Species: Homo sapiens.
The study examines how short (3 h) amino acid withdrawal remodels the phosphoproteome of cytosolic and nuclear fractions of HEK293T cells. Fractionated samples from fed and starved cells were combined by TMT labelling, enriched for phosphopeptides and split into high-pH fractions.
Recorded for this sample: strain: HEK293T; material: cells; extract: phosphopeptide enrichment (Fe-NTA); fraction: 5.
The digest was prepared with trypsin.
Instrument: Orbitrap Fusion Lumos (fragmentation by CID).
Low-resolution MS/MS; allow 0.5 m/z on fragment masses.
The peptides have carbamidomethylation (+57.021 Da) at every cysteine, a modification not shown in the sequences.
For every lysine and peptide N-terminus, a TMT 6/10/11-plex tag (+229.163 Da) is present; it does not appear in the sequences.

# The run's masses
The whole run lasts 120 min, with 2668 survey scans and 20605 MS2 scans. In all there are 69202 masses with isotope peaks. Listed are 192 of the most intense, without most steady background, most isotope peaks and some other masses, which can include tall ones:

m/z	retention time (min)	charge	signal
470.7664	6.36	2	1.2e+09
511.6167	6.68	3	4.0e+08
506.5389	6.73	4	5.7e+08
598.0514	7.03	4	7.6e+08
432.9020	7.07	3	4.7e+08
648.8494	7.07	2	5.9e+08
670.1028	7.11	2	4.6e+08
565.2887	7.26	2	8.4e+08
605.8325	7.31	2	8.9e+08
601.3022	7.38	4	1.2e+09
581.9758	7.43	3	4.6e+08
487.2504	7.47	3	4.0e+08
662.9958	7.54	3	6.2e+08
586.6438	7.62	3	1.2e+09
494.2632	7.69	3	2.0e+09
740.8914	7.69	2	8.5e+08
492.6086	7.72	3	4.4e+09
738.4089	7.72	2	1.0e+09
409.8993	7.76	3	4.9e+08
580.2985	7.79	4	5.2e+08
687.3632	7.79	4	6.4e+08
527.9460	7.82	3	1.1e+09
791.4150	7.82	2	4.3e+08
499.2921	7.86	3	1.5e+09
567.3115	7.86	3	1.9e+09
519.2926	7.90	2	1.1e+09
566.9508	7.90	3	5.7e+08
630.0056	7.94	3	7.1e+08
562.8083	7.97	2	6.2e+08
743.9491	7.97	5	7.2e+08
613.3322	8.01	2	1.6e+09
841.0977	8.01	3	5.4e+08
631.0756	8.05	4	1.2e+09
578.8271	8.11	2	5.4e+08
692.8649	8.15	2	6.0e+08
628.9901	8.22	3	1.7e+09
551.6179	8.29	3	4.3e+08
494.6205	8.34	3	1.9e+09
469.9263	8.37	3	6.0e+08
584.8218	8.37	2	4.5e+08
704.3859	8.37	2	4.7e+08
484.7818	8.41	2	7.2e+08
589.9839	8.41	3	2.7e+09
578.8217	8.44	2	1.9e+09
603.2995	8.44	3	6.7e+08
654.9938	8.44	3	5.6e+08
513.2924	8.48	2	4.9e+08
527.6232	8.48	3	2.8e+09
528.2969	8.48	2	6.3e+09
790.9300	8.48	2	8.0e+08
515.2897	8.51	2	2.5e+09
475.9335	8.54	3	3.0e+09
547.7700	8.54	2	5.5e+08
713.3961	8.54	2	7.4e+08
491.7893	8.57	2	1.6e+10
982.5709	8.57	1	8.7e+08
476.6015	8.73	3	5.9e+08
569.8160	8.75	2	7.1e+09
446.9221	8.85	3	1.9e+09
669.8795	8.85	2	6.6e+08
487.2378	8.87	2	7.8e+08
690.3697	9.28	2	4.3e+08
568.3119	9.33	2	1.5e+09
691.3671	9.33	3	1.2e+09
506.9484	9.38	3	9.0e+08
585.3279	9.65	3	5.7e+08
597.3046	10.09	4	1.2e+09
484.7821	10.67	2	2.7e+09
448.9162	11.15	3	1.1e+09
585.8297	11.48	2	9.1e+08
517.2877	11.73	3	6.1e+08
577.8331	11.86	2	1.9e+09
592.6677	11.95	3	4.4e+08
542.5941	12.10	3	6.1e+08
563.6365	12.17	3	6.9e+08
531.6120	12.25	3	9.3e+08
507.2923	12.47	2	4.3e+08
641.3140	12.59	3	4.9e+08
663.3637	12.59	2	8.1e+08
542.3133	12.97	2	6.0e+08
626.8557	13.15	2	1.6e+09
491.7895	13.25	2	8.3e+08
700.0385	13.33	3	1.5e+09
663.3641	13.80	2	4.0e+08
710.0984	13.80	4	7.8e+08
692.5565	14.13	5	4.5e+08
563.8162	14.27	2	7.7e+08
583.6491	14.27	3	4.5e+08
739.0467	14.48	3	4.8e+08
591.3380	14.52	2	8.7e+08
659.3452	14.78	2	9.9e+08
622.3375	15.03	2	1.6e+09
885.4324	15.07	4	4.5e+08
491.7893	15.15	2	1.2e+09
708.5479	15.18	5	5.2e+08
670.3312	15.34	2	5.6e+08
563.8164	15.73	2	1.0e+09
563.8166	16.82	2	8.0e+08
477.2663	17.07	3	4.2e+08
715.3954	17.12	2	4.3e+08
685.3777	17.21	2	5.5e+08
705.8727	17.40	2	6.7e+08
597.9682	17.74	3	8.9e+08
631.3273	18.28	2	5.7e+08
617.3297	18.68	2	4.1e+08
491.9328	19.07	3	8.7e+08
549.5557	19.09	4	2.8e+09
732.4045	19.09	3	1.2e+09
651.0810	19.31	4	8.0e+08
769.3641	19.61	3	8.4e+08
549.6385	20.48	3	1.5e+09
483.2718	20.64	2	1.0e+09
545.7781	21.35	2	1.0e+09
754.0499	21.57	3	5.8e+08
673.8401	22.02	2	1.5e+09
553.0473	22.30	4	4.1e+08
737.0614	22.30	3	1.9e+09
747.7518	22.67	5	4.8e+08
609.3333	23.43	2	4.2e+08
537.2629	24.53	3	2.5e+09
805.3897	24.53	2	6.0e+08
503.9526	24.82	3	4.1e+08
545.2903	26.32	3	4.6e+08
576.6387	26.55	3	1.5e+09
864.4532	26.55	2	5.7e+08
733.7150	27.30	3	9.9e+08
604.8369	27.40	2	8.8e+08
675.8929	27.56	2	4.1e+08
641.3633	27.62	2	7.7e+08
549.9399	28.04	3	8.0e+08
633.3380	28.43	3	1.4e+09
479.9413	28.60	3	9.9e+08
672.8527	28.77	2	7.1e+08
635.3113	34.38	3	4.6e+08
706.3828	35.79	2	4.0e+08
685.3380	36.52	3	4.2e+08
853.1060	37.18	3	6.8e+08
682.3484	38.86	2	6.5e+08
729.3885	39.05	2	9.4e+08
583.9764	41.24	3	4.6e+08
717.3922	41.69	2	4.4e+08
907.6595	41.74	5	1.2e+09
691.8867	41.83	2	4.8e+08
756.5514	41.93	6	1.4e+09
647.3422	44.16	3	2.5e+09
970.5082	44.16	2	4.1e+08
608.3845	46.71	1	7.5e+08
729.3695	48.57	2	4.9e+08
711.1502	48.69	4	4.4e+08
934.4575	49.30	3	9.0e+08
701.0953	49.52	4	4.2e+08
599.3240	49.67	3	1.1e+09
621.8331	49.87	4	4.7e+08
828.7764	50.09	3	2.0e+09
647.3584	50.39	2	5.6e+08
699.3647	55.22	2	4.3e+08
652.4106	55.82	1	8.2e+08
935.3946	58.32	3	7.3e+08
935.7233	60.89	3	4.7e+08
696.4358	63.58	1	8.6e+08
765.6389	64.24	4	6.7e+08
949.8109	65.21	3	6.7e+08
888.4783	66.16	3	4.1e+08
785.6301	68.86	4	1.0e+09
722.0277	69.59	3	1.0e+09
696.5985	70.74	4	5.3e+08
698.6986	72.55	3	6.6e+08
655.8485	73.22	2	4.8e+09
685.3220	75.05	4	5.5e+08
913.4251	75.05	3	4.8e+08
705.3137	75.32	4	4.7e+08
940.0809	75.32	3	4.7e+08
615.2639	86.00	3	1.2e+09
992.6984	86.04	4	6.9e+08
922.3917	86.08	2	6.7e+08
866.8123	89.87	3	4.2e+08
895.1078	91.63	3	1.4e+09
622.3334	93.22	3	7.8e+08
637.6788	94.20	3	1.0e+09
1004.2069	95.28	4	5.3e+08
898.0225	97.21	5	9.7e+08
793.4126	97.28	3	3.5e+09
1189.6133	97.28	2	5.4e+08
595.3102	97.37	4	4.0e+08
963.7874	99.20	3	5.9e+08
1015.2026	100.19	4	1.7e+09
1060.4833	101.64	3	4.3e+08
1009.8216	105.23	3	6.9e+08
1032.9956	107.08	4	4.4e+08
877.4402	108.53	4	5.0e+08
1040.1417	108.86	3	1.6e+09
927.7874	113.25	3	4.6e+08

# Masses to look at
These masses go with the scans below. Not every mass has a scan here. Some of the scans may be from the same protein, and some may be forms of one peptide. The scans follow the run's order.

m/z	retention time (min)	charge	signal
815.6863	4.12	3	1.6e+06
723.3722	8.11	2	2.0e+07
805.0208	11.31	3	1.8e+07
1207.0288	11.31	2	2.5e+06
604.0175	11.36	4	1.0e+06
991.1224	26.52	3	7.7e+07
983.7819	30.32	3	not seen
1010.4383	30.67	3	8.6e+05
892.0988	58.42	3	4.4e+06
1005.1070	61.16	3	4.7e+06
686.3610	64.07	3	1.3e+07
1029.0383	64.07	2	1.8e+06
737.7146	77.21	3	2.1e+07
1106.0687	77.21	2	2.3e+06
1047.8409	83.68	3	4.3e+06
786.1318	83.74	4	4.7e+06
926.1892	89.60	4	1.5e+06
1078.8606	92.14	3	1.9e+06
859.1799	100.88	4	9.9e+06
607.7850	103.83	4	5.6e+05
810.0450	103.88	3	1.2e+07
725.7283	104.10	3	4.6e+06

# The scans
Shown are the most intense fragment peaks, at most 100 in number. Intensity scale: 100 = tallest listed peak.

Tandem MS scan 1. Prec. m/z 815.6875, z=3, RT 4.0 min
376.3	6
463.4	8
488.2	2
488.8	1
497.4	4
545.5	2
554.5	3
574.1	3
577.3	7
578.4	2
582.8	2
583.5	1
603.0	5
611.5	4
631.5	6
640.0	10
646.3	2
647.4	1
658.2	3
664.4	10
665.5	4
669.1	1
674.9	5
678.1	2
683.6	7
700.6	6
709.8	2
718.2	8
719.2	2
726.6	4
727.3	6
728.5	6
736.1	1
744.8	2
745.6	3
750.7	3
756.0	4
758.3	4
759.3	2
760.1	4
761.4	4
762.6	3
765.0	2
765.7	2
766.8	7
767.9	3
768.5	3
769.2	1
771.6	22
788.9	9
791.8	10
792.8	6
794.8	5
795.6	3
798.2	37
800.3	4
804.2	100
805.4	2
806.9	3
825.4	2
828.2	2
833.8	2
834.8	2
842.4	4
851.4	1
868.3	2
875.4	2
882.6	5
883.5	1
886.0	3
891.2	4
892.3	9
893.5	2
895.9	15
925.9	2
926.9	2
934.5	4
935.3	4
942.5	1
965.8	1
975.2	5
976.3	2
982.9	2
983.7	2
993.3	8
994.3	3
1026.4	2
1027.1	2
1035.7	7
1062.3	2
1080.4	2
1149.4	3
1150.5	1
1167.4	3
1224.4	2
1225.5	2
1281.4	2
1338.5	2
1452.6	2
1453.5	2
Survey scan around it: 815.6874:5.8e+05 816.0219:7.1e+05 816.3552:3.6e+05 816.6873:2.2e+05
Peptide candidates:
  M[Oxidation]S[Phospho]GGSTM[Oxidation]SSGGGNTNNSNSK | fair
  M[Oxidation]SGGS[Phospho]TM[Oxidation]SSGGGNTNNSNSK | speculative
Too few site-determining ions to place the modification firmly.
Source protein: LIM domain-binding protein 1 (LDB1, Q86U70)
Peak annotations for the first candidate: 640.0 [y11 2+], 791.8 [y14-NH3 2+ or y14-H2O 2+], 664.4 [y4], 892.3 [y6], 993.3 [b7], 463.4 [y2], 577.3 [y3], 728.5 [b14-H3PO4 2+], 376.3 [y1], 761.4 [y5-NH3], 611.5 [y10 2+], 665.5 [y4 M+1], 800.3 [y14 2+], 994.3 [b7 M+1], 1149.4 [b9-H2O], 658.2 [b4], 1167.4 [b9], 762.6 [y5-NH3 M+1], 1338.5 [b12], 1080.4 [b8], 893.5 [y6 M+1], 578.4 [y3 M+1], 1150.5 [b9-H2O M+1]

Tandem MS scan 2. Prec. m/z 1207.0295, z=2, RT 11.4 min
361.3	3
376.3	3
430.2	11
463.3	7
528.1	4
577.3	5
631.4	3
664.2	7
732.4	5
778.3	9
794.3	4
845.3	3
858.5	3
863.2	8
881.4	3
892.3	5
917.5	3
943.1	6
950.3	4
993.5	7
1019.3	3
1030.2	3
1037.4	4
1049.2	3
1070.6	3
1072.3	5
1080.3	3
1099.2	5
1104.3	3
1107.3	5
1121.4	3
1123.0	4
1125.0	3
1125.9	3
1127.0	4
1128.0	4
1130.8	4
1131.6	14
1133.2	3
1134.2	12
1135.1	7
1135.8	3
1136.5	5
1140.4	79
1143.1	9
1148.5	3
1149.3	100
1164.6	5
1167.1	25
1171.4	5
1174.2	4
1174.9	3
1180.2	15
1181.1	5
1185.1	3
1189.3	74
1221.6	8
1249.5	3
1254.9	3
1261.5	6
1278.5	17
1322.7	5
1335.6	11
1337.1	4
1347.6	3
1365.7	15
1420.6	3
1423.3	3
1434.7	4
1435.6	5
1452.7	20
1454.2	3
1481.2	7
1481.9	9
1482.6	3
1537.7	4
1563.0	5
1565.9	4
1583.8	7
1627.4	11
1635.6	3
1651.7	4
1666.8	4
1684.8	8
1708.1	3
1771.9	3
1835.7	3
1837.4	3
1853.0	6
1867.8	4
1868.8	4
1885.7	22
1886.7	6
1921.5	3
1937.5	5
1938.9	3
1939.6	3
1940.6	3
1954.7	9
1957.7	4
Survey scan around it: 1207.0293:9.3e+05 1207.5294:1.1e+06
Peptide candidates:
  MS[Phospho]GGSTMSSGGGNTNNSNSK | good
  MSGGS[Phospho]TMSSGGGNTNNSNSK | speculative
Too few site-determining ions to place the modification firmly.
Source protein: LIM domain-binding protein 1 (LDB1, Q86U70)
Peak annotations for the first candidate: 1885.7 [y18], 1452.7 [y13], 1278.5 [y11], 1365.7 [y12], 430.2 [b2-H3PO4], 778.3 [y5], 1954.7 [y19-H3PO4], 1684.8 [y15], 1583.8 [y14], 463.3 [y2], 993.5 [y7], 1853.0 [b18-H3PO4], 1886.7 [y18 M+1], 1261.5 [y11-NH3], 732.4 [b6-H3PO4], 577.3 [y3], 1322.7 [b13-H3PO4], 1435.6 [y13-NH3], 1164.6 [y9], 1434.7 [y13-H2O], 950.3 [b8-H3PO4], 1651.7 [b16-H3PO4], 1037.4 [b9-H3PO4], 1666.8 [y15-H2O], 1867.8 [y18-H2O], 528.1 [b2], 1537.7 [b15-H3PO4], 1249.5 [b11], 361.3 [b1], 631.4 [b5-H3PO4], 1030.2 [b8-H2O], 1771.9 [y16], 376.3 [y1], 1939.6 [b19-H3PO4], 1635.6 [b15], 1347.6 [y12-H2O], 1940.6 [b19-H3PO4 M+1], 1420.6 [b13]

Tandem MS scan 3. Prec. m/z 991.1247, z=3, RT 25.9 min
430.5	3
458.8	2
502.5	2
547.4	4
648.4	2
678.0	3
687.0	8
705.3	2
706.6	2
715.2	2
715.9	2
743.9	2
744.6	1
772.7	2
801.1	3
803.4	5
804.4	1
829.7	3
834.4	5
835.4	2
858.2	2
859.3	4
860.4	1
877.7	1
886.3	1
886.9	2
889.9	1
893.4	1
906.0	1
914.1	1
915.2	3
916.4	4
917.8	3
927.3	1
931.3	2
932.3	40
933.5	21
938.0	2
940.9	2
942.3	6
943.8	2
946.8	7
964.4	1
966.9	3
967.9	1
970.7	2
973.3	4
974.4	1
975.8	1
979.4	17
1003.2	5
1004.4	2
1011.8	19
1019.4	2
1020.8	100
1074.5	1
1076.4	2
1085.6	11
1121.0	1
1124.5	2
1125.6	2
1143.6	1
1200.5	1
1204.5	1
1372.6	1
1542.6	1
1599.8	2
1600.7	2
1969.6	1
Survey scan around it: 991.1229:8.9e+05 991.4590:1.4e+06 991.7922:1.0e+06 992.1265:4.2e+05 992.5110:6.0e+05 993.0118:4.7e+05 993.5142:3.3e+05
Peptide candidates:
  TS[Phospho]SFAEPGGGGGGGGGGPGGSASGPGGTGGGK | tentative
  TSS[Phospho]FAEPGGGGGGGGGGPGGSASGPGGTGGGK | tentative
  T[Phospho]SSFAEPGGGGGGGGGGPGGSASGPGGTGGGK | speculative
Too few site-determining ions to place the modification firmly.
Source protein: Glycogen synthase kinase-3 alpha (GSK3A, P49840)
Peak annotations for the first candidate: 1020.8 [y26 2+], 932.3 [b6], 933.5 [b6 M+1], 1011.8 [y26-H2O 2+ or y26-NH3 2+], 979.4 [b23-H3PO4 2+], 687.0 [y15 2+], 834.4 [b6-H3PO4], 803.4 [b5], 1003.2 [y10], 547.4 [y4], 916.4 [y9], 859.3 [y8], 430.5 [y8 2+], 829.7 [y20 2+], 801.1 [y19 2+], 458.8 [y9 2+], 502.5 [y10 2+], 943.8 [y24 2+], 835.4 [b6-H3PO4 M+1], 860.4 [y8 M+1], 804.4 [b5 M+1]

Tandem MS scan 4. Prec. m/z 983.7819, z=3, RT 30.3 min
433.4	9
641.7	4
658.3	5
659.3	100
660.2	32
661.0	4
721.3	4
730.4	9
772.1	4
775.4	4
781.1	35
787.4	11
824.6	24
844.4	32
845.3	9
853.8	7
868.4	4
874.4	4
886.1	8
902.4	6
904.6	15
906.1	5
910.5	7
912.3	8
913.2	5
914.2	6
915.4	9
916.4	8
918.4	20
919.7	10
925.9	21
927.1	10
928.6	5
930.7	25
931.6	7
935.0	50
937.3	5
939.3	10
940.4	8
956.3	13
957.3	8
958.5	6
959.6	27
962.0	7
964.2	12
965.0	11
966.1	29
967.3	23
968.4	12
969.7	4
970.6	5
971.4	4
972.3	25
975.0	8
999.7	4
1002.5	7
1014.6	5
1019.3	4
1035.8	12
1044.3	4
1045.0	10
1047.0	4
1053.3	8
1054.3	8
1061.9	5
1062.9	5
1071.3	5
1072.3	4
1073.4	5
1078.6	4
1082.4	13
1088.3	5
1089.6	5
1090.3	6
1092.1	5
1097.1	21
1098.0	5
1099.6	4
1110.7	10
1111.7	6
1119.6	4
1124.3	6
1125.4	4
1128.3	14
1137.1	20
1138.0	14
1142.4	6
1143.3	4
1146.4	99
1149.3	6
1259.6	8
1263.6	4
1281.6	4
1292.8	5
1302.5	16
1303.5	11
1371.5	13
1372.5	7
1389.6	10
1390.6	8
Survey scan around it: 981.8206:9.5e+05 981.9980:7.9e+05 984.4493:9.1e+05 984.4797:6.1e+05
Peptide candidates:
  TGS[Phospho]PSSSASACSPGGM[Oxidation]LSSAGGAPEGK | fair
  TGSPS[Phospho]SSASACSPGGM[Oxidation]LSSAGGAPEGK | speculative
Too few site-determining ions to place the modification firmly.
Source protein: Zinc finger protein 503 (ZNF503, Q96F45)
Peak annotations for the first candidate: 659.3 [y4], 1146.4 [b23 2+], 781.1 [y15 2+], 660.2 [y4 M+1], 844.4 [y7], 824.6 [y16 2+], 925.9 [b18-H3PO4 2+], 1097.1 [b23-H3PO4 2+ or y22-H2O 2+], 1137.1 [b23-H2O 2+], 1302.5 [b11], 904.6 [y17 2+], 1082.4 [b21 2+], 1371.5 [b12-H2O], 787.4 [y6], 1303.5 [b11 M+1], 1389.6 [b12], 1110.7 [b22 2+], 433.4 [y2], 845.3 [y7 M+1], 730.4 [y5], 915.4 [y8], 1390.6 [b12 M+1], 1002.5 [y9], 1372.5 [b12-H2O M+1], 1142.4 [b10], 1089.6 [y10], 1143.3 [b10 M+1], 1281.6 [y25 2+], 721.3 [b5-H2O]

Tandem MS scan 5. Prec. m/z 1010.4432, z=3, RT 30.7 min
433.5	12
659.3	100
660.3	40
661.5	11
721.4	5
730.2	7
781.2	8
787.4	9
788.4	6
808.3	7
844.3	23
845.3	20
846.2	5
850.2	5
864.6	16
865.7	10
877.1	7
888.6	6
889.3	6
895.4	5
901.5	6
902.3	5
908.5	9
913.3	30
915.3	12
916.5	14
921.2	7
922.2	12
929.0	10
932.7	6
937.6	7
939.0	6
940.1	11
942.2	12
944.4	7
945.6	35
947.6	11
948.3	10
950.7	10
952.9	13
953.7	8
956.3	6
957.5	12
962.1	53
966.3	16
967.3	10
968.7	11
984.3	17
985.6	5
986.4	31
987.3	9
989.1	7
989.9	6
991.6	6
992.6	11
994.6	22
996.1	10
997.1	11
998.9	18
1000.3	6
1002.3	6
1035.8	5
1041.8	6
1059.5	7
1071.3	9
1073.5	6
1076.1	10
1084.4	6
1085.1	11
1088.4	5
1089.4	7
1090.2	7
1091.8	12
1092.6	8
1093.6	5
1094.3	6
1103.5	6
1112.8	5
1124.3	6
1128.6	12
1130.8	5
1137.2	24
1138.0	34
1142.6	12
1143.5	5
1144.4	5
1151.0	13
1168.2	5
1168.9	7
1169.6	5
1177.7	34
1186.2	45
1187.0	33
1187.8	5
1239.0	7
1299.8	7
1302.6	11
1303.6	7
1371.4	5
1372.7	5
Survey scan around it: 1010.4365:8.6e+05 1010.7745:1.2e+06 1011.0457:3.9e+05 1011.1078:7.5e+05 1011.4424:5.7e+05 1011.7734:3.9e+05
Peptide candidates:
  TGS[Phospho]PSSSASACS[Phospho]PGGM[Oxidation]LSSAGGAPEGK | tentative
  TGSPS[Phospho]SSASACS[Phospho]PGGM[Oxidation]LSSAGGAPEGK | speculative
  TGS[Phospho]PSSSASACSPGGM[Oxidation]LS[Phospho]SAGGAPEGK | speculative
Too few site-determining ions to place the modification firmly.
Source protein: Zinc finger protein 503 (ZNF503, Q96F45), if the peptide is right
Peak annotations for the first candidate: 659.3 [y4], 962.1 [b17-H2O 2+], 1186.2 [b23 2+], 660.3 [y4 M+1], 913.3 [b7], 1137.2 [b23-H3PO4 2+ or y22-H2O 2+], 844.3 [y7], 984.3 [b8], 864.6 [y16 2+], 966.3 [b8-H2O], 922.2 [b17-H3PO4 2+], 915.3 [y8], 1142.6 [b10], 1302.6 [b11], 967.3 [b8-H2O M+1], 1071.3 [b9], 787.4 [y6], 781.2 [y15 2+], 808.3 [b6-H2O], 1303.6 [b11 M+1], 730.2 [y5], 944.4 [y17 2+], 1089.4 [y10], 1002.3 [y9], 1371.4 [b12-H3PO4], 1143.5 [b10 M+1]

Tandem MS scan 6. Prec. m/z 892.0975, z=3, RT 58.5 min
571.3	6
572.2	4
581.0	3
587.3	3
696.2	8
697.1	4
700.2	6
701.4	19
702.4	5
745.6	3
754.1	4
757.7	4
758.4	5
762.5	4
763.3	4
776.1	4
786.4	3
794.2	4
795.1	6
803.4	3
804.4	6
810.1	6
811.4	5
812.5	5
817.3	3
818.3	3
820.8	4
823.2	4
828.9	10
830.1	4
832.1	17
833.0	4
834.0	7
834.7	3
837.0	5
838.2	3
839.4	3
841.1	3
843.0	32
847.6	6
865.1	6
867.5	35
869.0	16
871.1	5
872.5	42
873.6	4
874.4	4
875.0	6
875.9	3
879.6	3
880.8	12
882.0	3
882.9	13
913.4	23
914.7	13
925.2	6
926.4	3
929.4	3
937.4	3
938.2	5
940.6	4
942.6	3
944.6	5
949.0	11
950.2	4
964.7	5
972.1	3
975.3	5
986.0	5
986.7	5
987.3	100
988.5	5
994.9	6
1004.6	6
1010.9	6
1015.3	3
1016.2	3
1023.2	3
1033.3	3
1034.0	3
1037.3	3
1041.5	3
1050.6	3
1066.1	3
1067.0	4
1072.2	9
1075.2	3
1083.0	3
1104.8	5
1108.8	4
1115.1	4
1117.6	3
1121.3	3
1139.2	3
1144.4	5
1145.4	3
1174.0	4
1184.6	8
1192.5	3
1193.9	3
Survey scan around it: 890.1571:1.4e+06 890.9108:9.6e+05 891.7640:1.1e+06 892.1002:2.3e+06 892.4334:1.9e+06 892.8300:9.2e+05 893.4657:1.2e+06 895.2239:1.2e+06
Peptide candidates:
  IS[Phospho]CGGGINVDVNQHPDGGPGGK via the M+1 peak | firm
Source protein: Zinc finger protein 503 (ZNF503, Q96F45)
Peak annotations: 987.3 [b16 2+], 913.4 [y8], 701.4 [y6], 832.1 [b14-H3PO4 2+], 880.8 [b14 2+ or b15-H3PO4 2+], 1072.2 [b20-H3PO4 2+], 696.2 [y12 2+], 1184.6 [b10-H3PO4], 702.4 [y6 M+1]

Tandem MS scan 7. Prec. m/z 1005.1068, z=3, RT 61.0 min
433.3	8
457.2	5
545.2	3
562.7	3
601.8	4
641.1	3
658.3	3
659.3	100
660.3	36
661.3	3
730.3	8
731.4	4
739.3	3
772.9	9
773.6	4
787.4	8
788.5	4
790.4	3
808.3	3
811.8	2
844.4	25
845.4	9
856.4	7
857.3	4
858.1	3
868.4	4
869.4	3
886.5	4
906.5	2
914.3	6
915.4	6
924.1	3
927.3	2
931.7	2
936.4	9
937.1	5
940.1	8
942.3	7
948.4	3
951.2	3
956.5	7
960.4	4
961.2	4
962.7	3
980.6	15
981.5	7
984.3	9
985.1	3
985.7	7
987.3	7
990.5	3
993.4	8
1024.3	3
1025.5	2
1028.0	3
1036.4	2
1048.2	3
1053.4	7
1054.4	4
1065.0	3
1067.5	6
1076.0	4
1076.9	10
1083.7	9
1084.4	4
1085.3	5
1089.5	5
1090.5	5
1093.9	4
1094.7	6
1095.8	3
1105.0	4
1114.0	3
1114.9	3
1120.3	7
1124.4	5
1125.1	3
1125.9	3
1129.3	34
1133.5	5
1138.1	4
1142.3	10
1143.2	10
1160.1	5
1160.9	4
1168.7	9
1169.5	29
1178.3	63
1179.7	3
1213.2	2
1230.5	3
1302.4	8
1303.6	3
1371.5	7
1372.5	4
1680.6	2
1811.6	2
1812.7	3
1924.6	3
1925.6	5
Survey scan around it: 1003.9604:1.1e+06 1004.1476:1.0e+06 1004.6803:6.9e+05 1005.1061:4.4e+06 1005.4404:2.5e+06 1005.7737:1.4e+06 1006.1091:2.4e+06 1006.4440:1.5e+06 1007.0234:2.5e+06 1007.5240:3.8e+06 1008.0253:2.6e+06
Peptide candidates:
  TGS[Phospho]PSSSASACS[Phospho]PGGMLSSAGGAPEGK | tentative
  TGS[Phospho]PSS[Phospho]SASACSPGGMLSSAGGAPEGK | speculative
  TGSPS[Phospho]SSASACS[Phospho]PGGMLSSAGGAPEGK | speculative
  TGS[Phospho]PSSS[Phospho]ASACSPGGMLSSAGGAPEGK | speculative
Too few site-determining ions to place the modification firmly.
Source protein: Zinc finger protein 503 (ZNF503, Q96F45)
Peak annotations for the first candidate: 659.3 [y4], 1178.3 [b23 2+], 660.3 [y4 M+1], 844.4 [y7], 1142.3 [b22 2+ or b10], 1076.9 [b20-H2O 2+ or b20-NH3 2+], 845.4 [y7 M+1], 772.9 [y15 2+], 936.4 [y17 2+], 984.3 [b8], 433.3 [y2], 1302.4 [b11], 730.3 [y5], 787.4 [y6], 1053.4 [b9-H2O], 1371.5 [b12-H3PO4], 856.4 [y16 2+], 915.4 [y8], 457.2 [b3-H3PO4], 1089.5 [y10], 1124.4 [b10-H2O], 1372.5 [b12-H3PO4 M+1], 1138.1 [y22 2+], 1054.4 [b9-H2O M+1], 788.5 [y6 M+1], 731.4 [y5 M+1], 808.3 [b6-H2O], 1303.6 [b11 M+1], 1924.6 [b17], 1812.7 [b16 M+1], 739.3 [b5], 1065.0 [b21-H3PO4 2+], 1680.6 [b15], 1036.4 [b20-H3PO4 2+], 1811.6 [b16]

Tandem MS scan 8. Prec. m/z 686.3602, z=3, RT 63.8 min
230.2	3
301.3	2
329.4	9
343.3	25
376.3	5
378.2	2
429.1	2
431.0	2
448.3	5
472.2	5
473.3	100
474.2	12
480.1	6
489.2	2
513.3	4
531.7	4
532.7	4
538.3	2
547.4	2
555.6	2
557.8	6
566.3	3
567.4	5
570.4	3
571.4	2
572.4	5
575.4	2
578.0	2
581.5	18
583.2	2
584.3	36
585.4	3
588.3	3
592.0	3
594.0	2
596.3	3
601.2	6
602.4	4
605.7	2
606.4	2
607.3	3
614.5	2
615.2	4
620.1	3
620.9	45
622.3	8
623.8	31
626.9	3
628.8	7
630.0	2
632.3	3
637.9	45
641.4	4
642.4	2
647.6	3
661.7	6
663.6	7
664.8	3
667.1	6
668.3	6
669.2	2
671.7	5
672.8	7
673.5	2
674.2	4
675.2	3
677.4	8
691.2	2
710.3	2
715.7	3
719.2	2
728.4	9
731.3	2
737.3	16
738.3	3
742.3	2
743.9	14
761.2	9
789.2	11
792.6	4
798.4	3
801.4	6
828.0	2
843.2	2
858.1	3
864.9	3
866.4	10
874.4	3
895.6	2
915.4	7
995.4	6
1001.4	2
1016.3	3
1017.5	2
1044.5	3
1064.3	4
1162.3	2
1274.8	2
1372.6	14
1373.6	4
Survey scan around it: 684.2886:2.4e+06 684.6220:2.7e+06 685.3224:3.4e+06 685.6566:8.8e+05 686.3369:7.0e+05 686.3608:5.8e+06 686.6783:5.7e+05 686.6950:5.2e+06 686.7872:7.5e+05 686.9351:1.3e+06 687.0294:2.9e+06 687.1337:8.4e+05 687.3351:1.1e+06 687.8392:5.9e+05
Peptide candidates:
  VPSAPGQES[Phospho]PIPDPK | firm
Source protein: Microtubule-associated protein 1A (MAP1A, P78559)
Peak annotations: 473.3 [y2], 637.9 [b11-H3PO4 2+], 584.3 [b4], 343.3 [y4 2+], 581.5 [b10-H3PO4 2+], 737.3 [y11 2+], 1372.6 [b11], 743.9 [b13-H3PO4 2+], 474.2 [y2 M+1], 866.4 [b7], 329.4 [b1], 728.4 [y11-H2O 2+], 995.4 [b8], 668.3 [y4-NH3], 448.3 [y6 2+], 376.3 [y1], 1373.6 [b11 M+1], 531.7 [y7 2+], 513.3 [b3], 596.3 [y8 2+], 1044.5 [y7-H2O], 570.4 [y3-H2O], 588.3 [y3], 585.4 [b4 M+1], 566.3 [b4-H2O], 864.9 [y14 2+], 798.4 [y5], 669.2 [y4-NH3 M+1], 301.3 [a1]

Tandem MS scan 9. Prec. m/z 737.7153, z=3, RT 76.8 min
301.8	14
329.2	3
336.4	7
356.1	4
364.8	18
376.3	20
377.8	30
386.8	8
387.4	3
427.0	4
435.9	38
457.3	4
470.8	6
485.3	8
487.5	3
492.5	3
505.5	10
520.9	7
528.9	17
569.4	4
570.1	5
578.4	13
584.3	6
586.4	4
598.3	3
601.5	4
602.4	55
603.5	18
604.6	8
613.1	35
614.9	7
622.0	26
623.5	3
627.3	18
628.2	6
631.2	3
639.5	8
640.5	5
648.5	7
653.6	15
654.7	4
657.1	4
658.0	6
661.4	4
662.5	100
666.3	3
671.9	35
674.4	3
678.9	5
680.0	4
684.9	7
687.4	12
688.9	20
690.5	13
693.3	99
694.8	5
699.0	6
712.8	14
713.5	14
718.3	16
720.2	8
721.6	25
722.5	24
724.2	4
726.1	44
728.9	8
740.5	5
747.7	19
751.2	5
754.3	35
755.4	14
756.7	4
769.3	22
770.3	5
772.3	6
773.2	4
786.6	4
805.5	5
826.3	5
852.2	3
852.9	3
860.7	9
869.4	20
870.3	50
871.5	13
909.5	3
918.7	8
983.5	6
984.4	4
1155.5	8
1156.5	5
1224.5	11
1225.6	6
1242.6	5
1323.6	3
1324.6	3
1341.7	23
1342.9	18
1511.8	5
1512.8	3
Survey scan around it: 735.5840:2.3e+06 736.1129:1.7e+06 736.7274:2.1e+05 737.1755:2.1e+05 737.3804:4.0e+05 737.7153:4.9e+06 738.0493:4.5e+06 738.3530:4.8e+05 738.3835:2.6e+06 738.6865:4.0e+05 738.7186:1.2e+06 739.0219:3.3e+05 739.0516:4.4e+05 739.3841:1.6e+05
Peptide candidates:
  VQGLLENGDSVTS[Phospho]PEK | firm
Source protein: Lysine-specific demethylase 5C (KDM5C, P41229)
Peak annotations: 662.5 [b11-H2O 2+], 602.4 [y3], 870.3 [y5], 435.9 [y5 2+], 671.9 [y10 2+], 613.1 [b10-H2O 2+], 622.0 [b10 2+], 721.6 [b12 2+], 1341.7 [b11], 769.3 [y4], 869.4 [b6 or b15-H3PO4 2+], 376.3 [y1], 1342.9 [b11 M+1], 627.3 [b4], 603.5 [y3 M+1], 528.9 [y7 2+], 301.8 [y3 2+], 712.8 [b12-H2O 2+], 578.4 [b9 2+], 687.4 [y11-H3PO4 2+], 505.5 [y2], 1155.5 [b9], 386.8 [y5-H3PO4 2+], 485.3 [y6 2+], 918.7 [b15 2+], 520.9 [b8 2+], 614.9 [y9 2+], 336.4 [y4-H3PO4 2+], 772.3 [y5-H3PO4], 584.3 [y3-H2O], 983.5 [b7], 628.2 [b4 M+1], 751.2 [y4-H2O], 1511.8 [b13-H3PO4], 770.3 [y4 M+1], 740.5 [b5], 1242.6 [b10], 1156.5 [b9 M+1], 586.4 [y8 2+], 457.3 [b2], 984.4 [b7 M+1], 773.2 [y5-H3PO4 M+1], 1512.8 [b13-H3PO4 M+1], 329.2 [b1]

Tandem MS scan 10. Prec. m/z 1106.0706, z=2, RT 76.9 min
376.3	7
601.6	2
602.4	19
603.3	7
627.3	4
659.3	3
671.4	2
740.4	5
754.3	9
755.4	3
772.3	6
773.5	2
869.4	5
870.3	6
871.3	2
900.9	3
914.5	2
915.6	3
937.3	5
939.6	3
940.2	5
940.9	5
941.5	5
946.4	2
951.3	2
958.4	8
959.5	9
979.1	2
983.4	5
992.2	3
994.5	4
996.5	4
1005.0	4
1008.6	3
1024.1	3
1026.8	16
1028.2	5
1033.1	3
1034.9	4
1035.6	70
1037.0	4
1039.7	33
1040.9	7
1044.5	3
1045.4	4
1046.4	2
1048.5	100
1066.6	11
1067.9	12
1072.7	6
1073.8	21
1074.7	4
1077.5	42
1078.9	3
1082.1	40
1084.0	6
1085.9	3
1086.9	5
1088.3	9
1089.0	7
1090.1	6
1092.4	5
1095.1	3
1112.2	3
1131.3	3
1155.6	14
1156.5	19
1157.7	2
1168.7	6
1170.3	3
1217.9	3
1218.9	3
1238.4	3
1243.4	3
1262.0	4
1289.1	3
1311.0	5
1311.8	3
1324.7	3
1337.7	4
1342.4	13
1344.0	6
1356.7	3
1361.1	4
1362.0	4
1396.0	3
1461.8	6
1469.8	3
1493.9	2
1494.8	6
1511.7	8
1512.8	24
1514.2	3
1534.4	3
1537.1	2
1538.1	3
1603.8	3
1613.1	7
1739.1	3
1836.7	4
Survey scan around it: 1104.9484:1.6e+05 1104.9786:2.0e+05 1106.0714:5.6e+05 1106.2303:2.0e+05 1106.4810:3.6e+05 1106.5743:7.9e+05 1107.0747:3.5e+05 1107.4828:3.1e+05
The same neutral mass as scan 9, in a different charge state and at about the same time. The peaks in common include that scan's b4, b5, b7, b9, y1, y3 and y5.
Peptide candidates:
  VQGLLENGDSVTS[Phospho]PEK | good
  VQGLLENGDSVT[Phospho]SPEK | speculative
Too few site-determining ions to place the modification firmly.
Source protein: Lysine-specific demethylase 5C (KDM5C, P41229)
Peak annotations for the first candidate: 1073.8 [y8-H3PO4], 602.4 [y3], 1155.6 [b9], 1342.4 [y10], 1511.7 [b13-H3PO4], 958.4 [y7-H3PO4], 376.3 [y1], 603.3 [y3 M+1], 870.3 [y5], 772.3 [y5-H3PO4], 740.4 [b5], 983.4 [b7], 627.3 [b4], 1074.7 [y8-H3PO4 M+1], 773.5 [y5-H3PO4 M+1], 671.4 [y4-H3PO4]

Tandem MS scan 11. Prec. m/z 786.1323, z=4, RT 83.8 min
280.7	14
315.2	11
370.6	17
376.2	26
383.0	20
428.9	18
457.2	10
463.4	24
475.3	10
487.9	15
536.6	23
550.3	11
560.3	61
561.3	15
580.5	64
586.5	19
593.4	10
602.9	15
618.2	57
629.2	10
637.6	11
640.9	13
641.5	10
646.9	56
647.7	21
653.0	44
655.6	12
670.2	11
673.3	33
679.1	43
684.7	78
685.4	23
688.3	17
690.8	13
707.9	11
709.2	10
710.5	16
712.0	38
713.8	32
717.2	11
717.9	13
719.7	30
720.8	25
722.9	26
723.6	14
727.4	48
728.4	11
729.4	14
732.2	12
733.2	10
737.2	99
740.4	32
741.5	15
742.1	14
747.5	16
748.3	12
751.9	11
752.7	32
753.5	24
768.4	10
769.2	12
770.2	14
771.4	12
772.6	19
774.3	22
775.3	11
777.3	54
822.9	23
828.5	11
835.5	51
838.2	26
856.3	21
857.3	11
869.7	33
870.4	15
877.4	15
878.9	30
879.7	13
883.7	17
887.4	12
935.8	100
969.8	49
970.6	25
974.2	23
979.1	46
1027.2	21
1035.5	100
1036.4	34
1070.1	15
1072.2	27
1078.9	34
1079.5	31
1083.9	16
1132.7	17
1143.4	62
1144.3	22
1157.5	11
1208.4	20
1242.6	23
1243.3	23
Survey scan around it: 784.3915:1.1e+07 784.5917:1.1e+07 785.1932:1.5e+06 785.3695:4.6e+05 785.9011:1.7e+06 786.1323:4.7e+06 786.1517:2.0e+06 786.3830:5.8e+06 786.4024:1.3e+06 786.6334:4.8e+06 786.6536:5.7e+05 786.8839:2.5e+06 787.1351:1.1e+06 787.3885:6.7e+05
Peptide candidates:
  DRWPEVSPEDTQSLSLSEES[Phospho]PSK | firm
Source protein: Microtubule-associated protein 1A (MAP1A, P78559)
Peak annotations: 1035.5 [b16 2+], 935.8 [b14 2+], 737.2 [y11 2+], 1143.4 [b18 2+], 560.3 [y3], 835.5 [b12 2+], 727.4 [y4], 979.1 [b15 2+], 1078.9 [b17 2+], 878.9 [b13 2+], 376.2 [y1], 463.4 [y2], 1242.6 [b20-H3PO4 2+], 856.3 [y5], 1208.4 [b19 2+], 428.9 [y5 2+], 561.3 [y3 M+1], 887.4 [y6-H3PO4], 728.4 [y4 M+1], 550.3 [b7 2+], 857.3 [y5 M+1]

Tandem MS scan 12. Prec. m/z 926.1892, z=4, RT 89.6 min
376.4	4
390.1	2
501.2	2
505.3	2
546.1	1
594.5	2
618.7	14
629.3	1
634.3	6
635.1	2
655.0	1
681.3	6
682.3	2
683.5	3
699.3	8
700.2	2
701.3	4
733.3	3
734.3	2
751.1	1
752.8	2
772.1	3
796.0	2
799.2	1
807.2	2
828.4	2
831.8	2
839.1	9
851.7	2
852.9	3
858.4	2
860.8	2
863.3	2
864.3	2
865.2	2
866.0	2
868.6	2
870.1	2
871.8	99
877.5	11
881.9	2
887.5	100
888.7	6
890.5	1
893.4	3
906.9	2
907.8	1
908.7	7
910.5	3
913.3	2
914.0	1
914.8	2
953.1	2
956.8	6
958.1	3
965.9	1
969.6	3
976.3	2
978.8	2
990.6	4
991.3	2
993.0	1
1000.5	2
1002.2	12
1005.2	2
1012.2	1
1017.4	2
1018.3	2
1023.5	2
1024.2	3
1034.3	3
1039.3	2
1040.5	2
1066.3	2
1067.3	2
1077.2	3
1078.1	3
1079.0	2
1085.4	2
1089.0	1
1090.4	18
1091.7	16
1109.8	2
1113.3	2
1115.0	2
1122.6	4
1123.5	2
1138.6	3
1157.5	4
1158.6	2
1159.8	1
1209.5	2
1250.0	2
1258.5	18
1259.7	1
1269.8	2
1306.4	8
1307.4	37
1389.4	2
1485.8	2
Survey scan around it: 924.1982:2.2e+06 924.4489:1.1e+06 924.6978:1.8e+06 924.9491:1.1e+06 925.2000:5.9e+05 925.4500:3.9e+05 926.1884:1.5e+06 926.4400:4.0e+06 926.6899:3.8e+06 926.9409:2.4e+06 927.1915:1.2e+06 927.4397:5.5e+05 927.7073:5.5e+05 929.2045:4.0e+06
Peptide candidates:
  DVGPTPMYPPTYLEPGIGRHT[Phospho]PYGNQTDYR | fair
  DVGPTPMYPPTYLEPGIGRHTPYGNQTDY[Phospho]R | speculative
  DVGPTPMYPPTYLEPGIGRHTPYGNQT[Phospho]DYR | speculative
  DVGPTPMYPPTYLEPGIGRHTPY[Phospho]GNQTDYR | speculative
Too few site-determining ions to place the modification firmly.
Source protein: LIM domain-binding protein 1 (LDB1, Q86U70)
Peak annotations for the first candidate: 871.8 [y22 3+], 1090.4 [b8], 1258.5 [y21 2+], 839.1 [y21 3+ or y22-H3PO4 3+], 699.3 [b5], 700.2 [b5 M+1]

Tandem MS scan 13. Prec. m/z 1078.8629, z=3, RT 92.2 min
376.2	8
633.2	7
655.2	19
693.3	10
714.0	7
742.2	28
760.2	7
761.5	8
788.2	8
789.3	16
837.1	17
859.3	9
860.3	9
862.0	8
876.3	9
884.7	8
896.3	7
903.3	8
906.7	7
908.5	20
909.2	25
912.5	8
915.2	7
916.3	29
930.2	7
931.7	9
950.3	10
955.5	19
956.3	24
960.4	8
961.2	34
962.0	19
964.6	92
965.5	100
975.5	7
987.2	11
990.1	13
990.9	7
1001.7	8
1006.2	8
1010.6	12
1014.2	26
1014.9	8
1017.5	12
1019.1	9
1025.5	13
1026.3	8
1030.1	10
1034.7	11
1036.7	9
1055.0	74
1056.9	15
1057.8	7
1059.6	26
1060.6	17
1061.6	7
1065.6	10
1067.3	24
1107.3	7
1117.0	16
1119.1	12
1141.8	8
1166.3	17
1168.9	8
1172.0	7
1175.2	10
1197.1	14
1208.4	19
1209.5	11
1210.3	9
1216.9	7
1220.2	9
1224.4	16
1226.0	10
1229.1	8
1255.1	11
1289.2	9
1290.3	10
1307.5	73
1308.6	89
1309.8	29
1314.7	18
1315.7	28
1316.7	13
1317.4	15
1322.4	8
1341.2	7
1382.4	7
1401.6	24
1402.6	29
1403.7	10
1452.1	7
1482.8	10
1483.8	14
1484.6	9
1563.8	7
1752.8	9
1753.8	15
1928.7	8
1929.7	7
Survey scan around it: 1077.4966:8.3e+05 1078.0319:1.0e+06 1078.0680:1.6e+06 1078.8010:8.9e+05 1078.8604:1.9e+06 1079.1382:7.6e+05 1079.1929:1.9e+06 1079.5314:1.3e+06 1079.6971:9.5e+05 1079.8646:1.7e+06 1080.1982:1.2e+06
Peptide candidates:
  TEATQGLDYVPSAGTISPTSS[Phospho]LEEDK | tentative
  TEATQGLDYVPSAGTISPTS[Phospho]SLEEDK | speculative
  TEATQGLDYVPSAGTISPT[Phospho]SSLEEDK | speculative
  TEATQGLDYVPSAGTIS[Phospho]PTSSLEEDK | speculative
Too few site-determining ions to place the modification firmly.
Source protein: Microtubule-associated protein 1A (MAP1A, P78559)
Peak annotations for the first candidate: 964.6 [y16 2+], 1307.5 [b10], 961.2 [b17 2+], 916.3 [y15 2+], 1014.2 [y17 2+], 1401.6 [y10], 908.5 [b16-H2O 2+], 955.5 [y16-H2O 2+], 1208.4 [b9], 1314.7 [y9], 837.1 [y13 2+], 1017.5 [a8], 912.5 [b7-H2O], 376.2 [y1], 788.2 [y13-H3PO4 2+], 760.2 [b5]

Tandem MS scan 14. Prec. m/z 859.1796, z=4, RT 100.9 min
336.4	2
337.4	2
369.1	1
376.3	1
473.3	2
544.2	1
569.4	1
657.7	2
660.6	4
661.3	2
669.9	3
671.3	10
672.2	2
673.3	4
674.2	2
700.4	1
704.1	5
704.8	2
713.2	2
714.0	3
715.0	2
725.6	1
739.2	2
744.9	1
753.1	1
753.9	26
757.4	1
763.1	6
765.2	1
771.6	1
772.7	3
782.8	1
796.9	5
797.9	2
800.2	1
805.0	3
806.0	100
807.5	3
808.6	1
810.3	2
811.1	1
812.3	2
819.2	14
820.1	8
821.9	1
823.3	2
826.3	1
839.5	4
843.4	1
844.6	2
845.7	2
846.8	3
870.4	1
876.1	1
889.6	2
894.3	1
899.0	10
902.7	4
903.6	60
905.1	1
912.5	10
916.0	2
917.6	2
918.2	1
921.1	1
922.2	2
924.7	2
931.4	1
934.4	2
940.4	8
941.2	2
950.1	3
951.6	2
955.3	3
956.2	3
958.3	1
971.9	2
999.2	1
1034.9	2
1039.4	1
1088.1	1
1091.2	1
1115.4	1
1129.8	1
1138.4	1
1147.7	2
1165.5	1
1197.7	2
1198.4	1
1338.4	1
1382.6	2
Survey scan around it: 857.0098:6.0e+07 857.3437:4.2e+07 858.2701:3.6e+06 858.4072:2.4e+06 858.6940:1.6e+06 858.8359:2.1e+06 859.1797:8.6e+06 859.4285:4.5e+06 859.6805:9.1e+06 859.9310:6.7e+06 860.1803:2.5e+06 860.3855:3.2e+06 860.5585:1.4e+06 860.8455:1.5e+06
Peptide candidates:
  SLS[Phospho]PEDAESLSVLSVPSPDTANQEPTPK | fair
  S[Phospho]LSPEDAESLSVLSVPSPDTANQEPTPK | speculative
Too few site-determining ions to place the modification firmly.
Source protein: Microtubule-associated protein 1A (MAP1A, P78559)
Peak annotations for the first candidate: 806.0 [y13 2+], 903.6 [b15-H2O 2+], 753.9 [b12-H2O 2+], 819.2 [b13 2+], 671.3 [y4], 912.5 [b15 2+], 899.0 [y15 2+], 672.2 [y4 M+1], 473.3 [y2], 823.3 [b5], 1147.7 [b21-H3PO4 2+]

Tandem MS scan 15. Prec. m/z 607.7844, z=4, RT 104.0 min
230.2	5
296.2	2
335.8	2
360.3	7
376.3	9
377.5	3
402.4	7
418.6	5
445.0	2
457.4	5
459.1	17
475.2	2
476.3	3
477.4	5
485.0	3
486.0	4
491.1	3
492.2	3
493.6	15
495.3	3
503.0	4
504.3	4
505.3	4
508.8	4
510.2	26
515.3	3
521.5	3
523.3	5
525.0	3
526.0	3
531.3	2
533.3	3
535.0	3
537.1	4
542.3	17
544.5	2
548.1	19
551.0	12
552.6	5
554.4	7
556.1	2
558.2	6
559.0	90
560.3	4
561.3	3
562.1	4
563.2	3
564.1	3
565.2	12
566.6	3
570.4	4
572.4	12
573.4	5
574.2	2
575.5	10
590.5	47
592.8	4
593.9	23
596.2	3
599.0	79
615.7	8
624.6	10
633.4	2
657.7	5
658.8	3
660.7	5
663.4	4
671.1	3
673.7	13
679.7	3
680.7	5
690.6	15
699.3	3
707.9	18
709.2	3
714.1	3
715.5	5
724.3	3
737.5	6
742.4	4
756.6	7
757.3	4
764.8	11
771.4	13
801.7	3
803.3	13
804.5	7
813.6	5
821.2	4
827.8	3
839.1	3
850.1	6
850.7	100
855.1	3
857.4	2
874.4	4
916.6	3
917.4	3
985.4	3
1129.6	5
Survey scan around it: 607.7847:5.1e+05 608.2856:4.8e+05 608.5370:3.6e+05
Peptide candidates:
  SPFEIIS[Phospho]PPAS[Phospho]PPEMVGQR | firm
Source protein: Microtubule-associated protein 1A (MAP1A, P78559)
Peak annotations: 590.5 [y5], 707.9 [y13-H3PO4 2+], 459.1 [b6 2+ or y4], 493.6 [b7-H3PO4 2+], 690.6 [b4], 673.7 [y12 2+], 803.3 [b5], 572.4 [y5-H2O], 764.8 [y14-H3PO4 2+], 624.6 [y12-H3PO4 2+ or y11 2+], 804.5 [b5 M+1], 916.6 [b6]

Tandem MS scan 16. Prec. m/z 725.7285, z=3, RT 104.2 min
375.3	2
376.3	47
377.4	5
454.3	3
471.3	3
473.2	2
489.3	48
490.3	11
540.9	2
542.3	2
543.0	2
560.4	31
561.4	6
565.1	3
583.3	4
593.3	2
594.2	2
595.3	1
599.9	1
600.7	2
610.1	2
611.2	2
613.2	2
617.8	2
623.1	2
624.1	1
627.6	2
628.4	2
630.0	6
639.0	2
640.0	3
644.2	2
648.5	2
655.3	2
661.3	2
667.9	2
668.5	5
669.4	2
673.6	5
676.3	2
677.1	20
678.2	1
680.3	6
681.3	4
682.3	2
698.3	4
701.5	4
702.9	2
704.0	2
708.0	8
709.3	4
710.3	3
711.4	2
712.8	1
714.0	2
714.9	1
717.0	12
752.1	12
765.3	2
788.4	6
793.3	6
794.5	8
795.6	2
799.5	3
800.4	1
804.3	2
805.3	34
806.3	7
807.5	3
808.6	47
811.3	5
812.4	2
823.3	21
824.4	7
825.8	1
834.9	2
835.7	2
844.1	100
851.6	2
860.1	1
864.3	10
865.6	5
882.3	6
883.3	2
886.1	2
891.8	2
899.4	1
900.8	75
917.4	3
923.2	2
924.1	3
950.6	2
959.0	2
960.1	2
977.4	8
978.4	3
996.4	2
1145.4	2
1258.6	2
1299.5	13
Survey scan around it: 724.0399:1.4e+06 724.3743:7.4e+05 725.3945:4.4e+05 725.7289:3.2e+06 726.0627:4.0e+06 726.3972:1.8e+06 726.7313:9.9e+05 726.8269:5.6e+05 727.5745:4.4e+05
Peptide candidates:
  S[Phospho]PESLPGPALEDIAIK | fair
  SPES[Phospho]LPGPALEDIAIK | speculative
Too few site-determining ions to place the modification firmly.
Source protein: Microtubule-associated protein 1A (MAP1A, P78559)
Peak annotations for the first candidate: 844.1 [b14 2+], 900.8 [b15 2+], 489.3 [y2], 808.6 [b13 2+], 376.3 [y1], 805.3 [b5-H2O], 560.4 [y3], 823.3 [b5], 677.1 [y11 2+], 752.1 [b12 2+], 490.3 [y2 M+1], 977.4 [b7], 824.4 [b5 M+1], 806.3 [b5-H2O M+1], 561.4 [y3 M+1], 630.0 [b10 2+], 377.4 [y1 M+1], 978.4 [b7 M+1], 471.3 [y2-H2O], 702.9 [b12-H3PO4 2+]

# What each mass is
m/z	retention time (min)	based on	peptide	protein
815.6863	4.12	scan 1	M[Oxidation]S[Phospho]GGSTM[Oxidation]SSGGGNTNNSNSK (site uncertain)	LDB1
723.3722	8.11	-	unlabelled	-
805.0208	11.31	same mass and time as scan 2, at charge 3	MS[Phospho]GGSTMSSGGGNTNNSNSK (site uncertain)	LDB1
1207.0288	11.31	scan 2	MS[Phospho]GGSTMSSGGGNTNNSNSK (site uncertain)	LDB1
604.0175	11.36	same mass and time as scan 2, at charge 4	MS[Phospho]GGSTMSSGGGNTNNSNSK (site uncertain)	LDB1
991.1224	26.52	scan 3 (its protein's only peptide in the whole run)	TS[Phospho]SFAEPGGGGGGGGGGPGGSASGPGGTGGGK (site uncertain)	GSK3A (rests on one peptide)
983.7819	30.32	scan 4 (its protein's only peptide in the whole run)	TGS[Phospho]PSSSASACSPGGM[Oxidation]LSSAGGAPEGK (site uncertain)	ZNF503 (rests on one peptide)
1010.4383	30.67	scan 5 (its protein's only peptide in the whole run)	TGS[Phospho]PSSSASACS[Phospho]PGGM[Oxidation]LSSAGGAPEGK (uncertain)	ZNF503, if the peptide is right (rests on one peptide)
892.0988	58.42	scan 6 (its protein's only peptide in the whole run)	IS[Phospho]CGGGINVDVNQHPDGGPGGK via the M+1 peak	ZNF503 (rests on one peptide)
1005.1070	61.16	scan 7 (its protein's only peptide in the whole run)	TGS[Phospho]PSSSASACS[Phospho]PGGMLSSAGGAPEGK (site uncertain)	ZNF503 (rests on one peptide)
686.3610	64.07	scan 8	VPSAPGQES[Phospho]PIPDPK	MAP1A
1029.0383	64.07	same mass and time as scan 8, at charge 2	VPSAPGQES[Phospho]PIPDPK	MAP1A
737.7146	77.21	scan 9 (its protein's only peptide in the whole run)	VQGLLENGDSVTS[Phospho]PEK	KDM5C (rests on one peptide)
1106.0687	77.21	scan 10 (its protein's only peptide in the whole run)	VQGLLENGDSVTS[Phospho]PEK (site uncertain)	KDM5C (rests on one peptide)
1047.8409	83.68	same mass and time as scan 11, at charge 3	DRWPEVSPEDTQSLSLSEES[Phospho]PSK	MAP1A
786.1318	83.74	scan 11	DRWPEVSPEDTQSLSLSEES[Phospho]PSK	MAP1A
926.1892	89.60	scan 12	DVGPTPMYPPTYLEPGIGRHT[Phospho]PYGNQTDYR (site uncertain)	LDB1
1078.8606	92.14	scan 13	TEATQGLDYVPSAGTISPTSS[Phospho]LEEDK (site uncertain)	MAP1A
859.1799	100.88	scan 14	SLS[Phospho]PEDAESLSVLSVPSPDTANQEPTPK (site uncertain)	MAP1A
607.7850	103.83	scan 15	SPFEIIS[Phospho]PPAS[Phospho]PPEMVGQR	MAP1A
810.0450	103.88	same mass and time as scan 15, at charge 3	SPFEIIS[Phospho]PPAS[Phospho]PPEMVGQR	MAP1A
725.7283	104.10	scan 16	S[Phospho]PESLPGPALEDIAIK (site uncertain)	MAP1A

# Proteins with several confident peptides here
- Scans 1, 2 and 12: 2 peptides of LIM domain-binding protein 1 (LDB1, Q86U70). These scans cover residues 41-70 and 301-320 of its 411 residues.
- Scans 4, 6 and 7: 2 peptides of Zinc finger protein 503 (ZNF503, Q96F45). These scans cover residues 226-252 and 284-305 of its 646 residues. Scan 5 may belong here too.
- Scans 8, 11, 13, 14, 15 and 16: 6 peptides of Microtubule-associated protein 1A (MAP1A, P78559). These scans cover residues 880-905, 1144-1171, 1184-1206, 1326-1341 and 1791-1824 of its 2803 residues.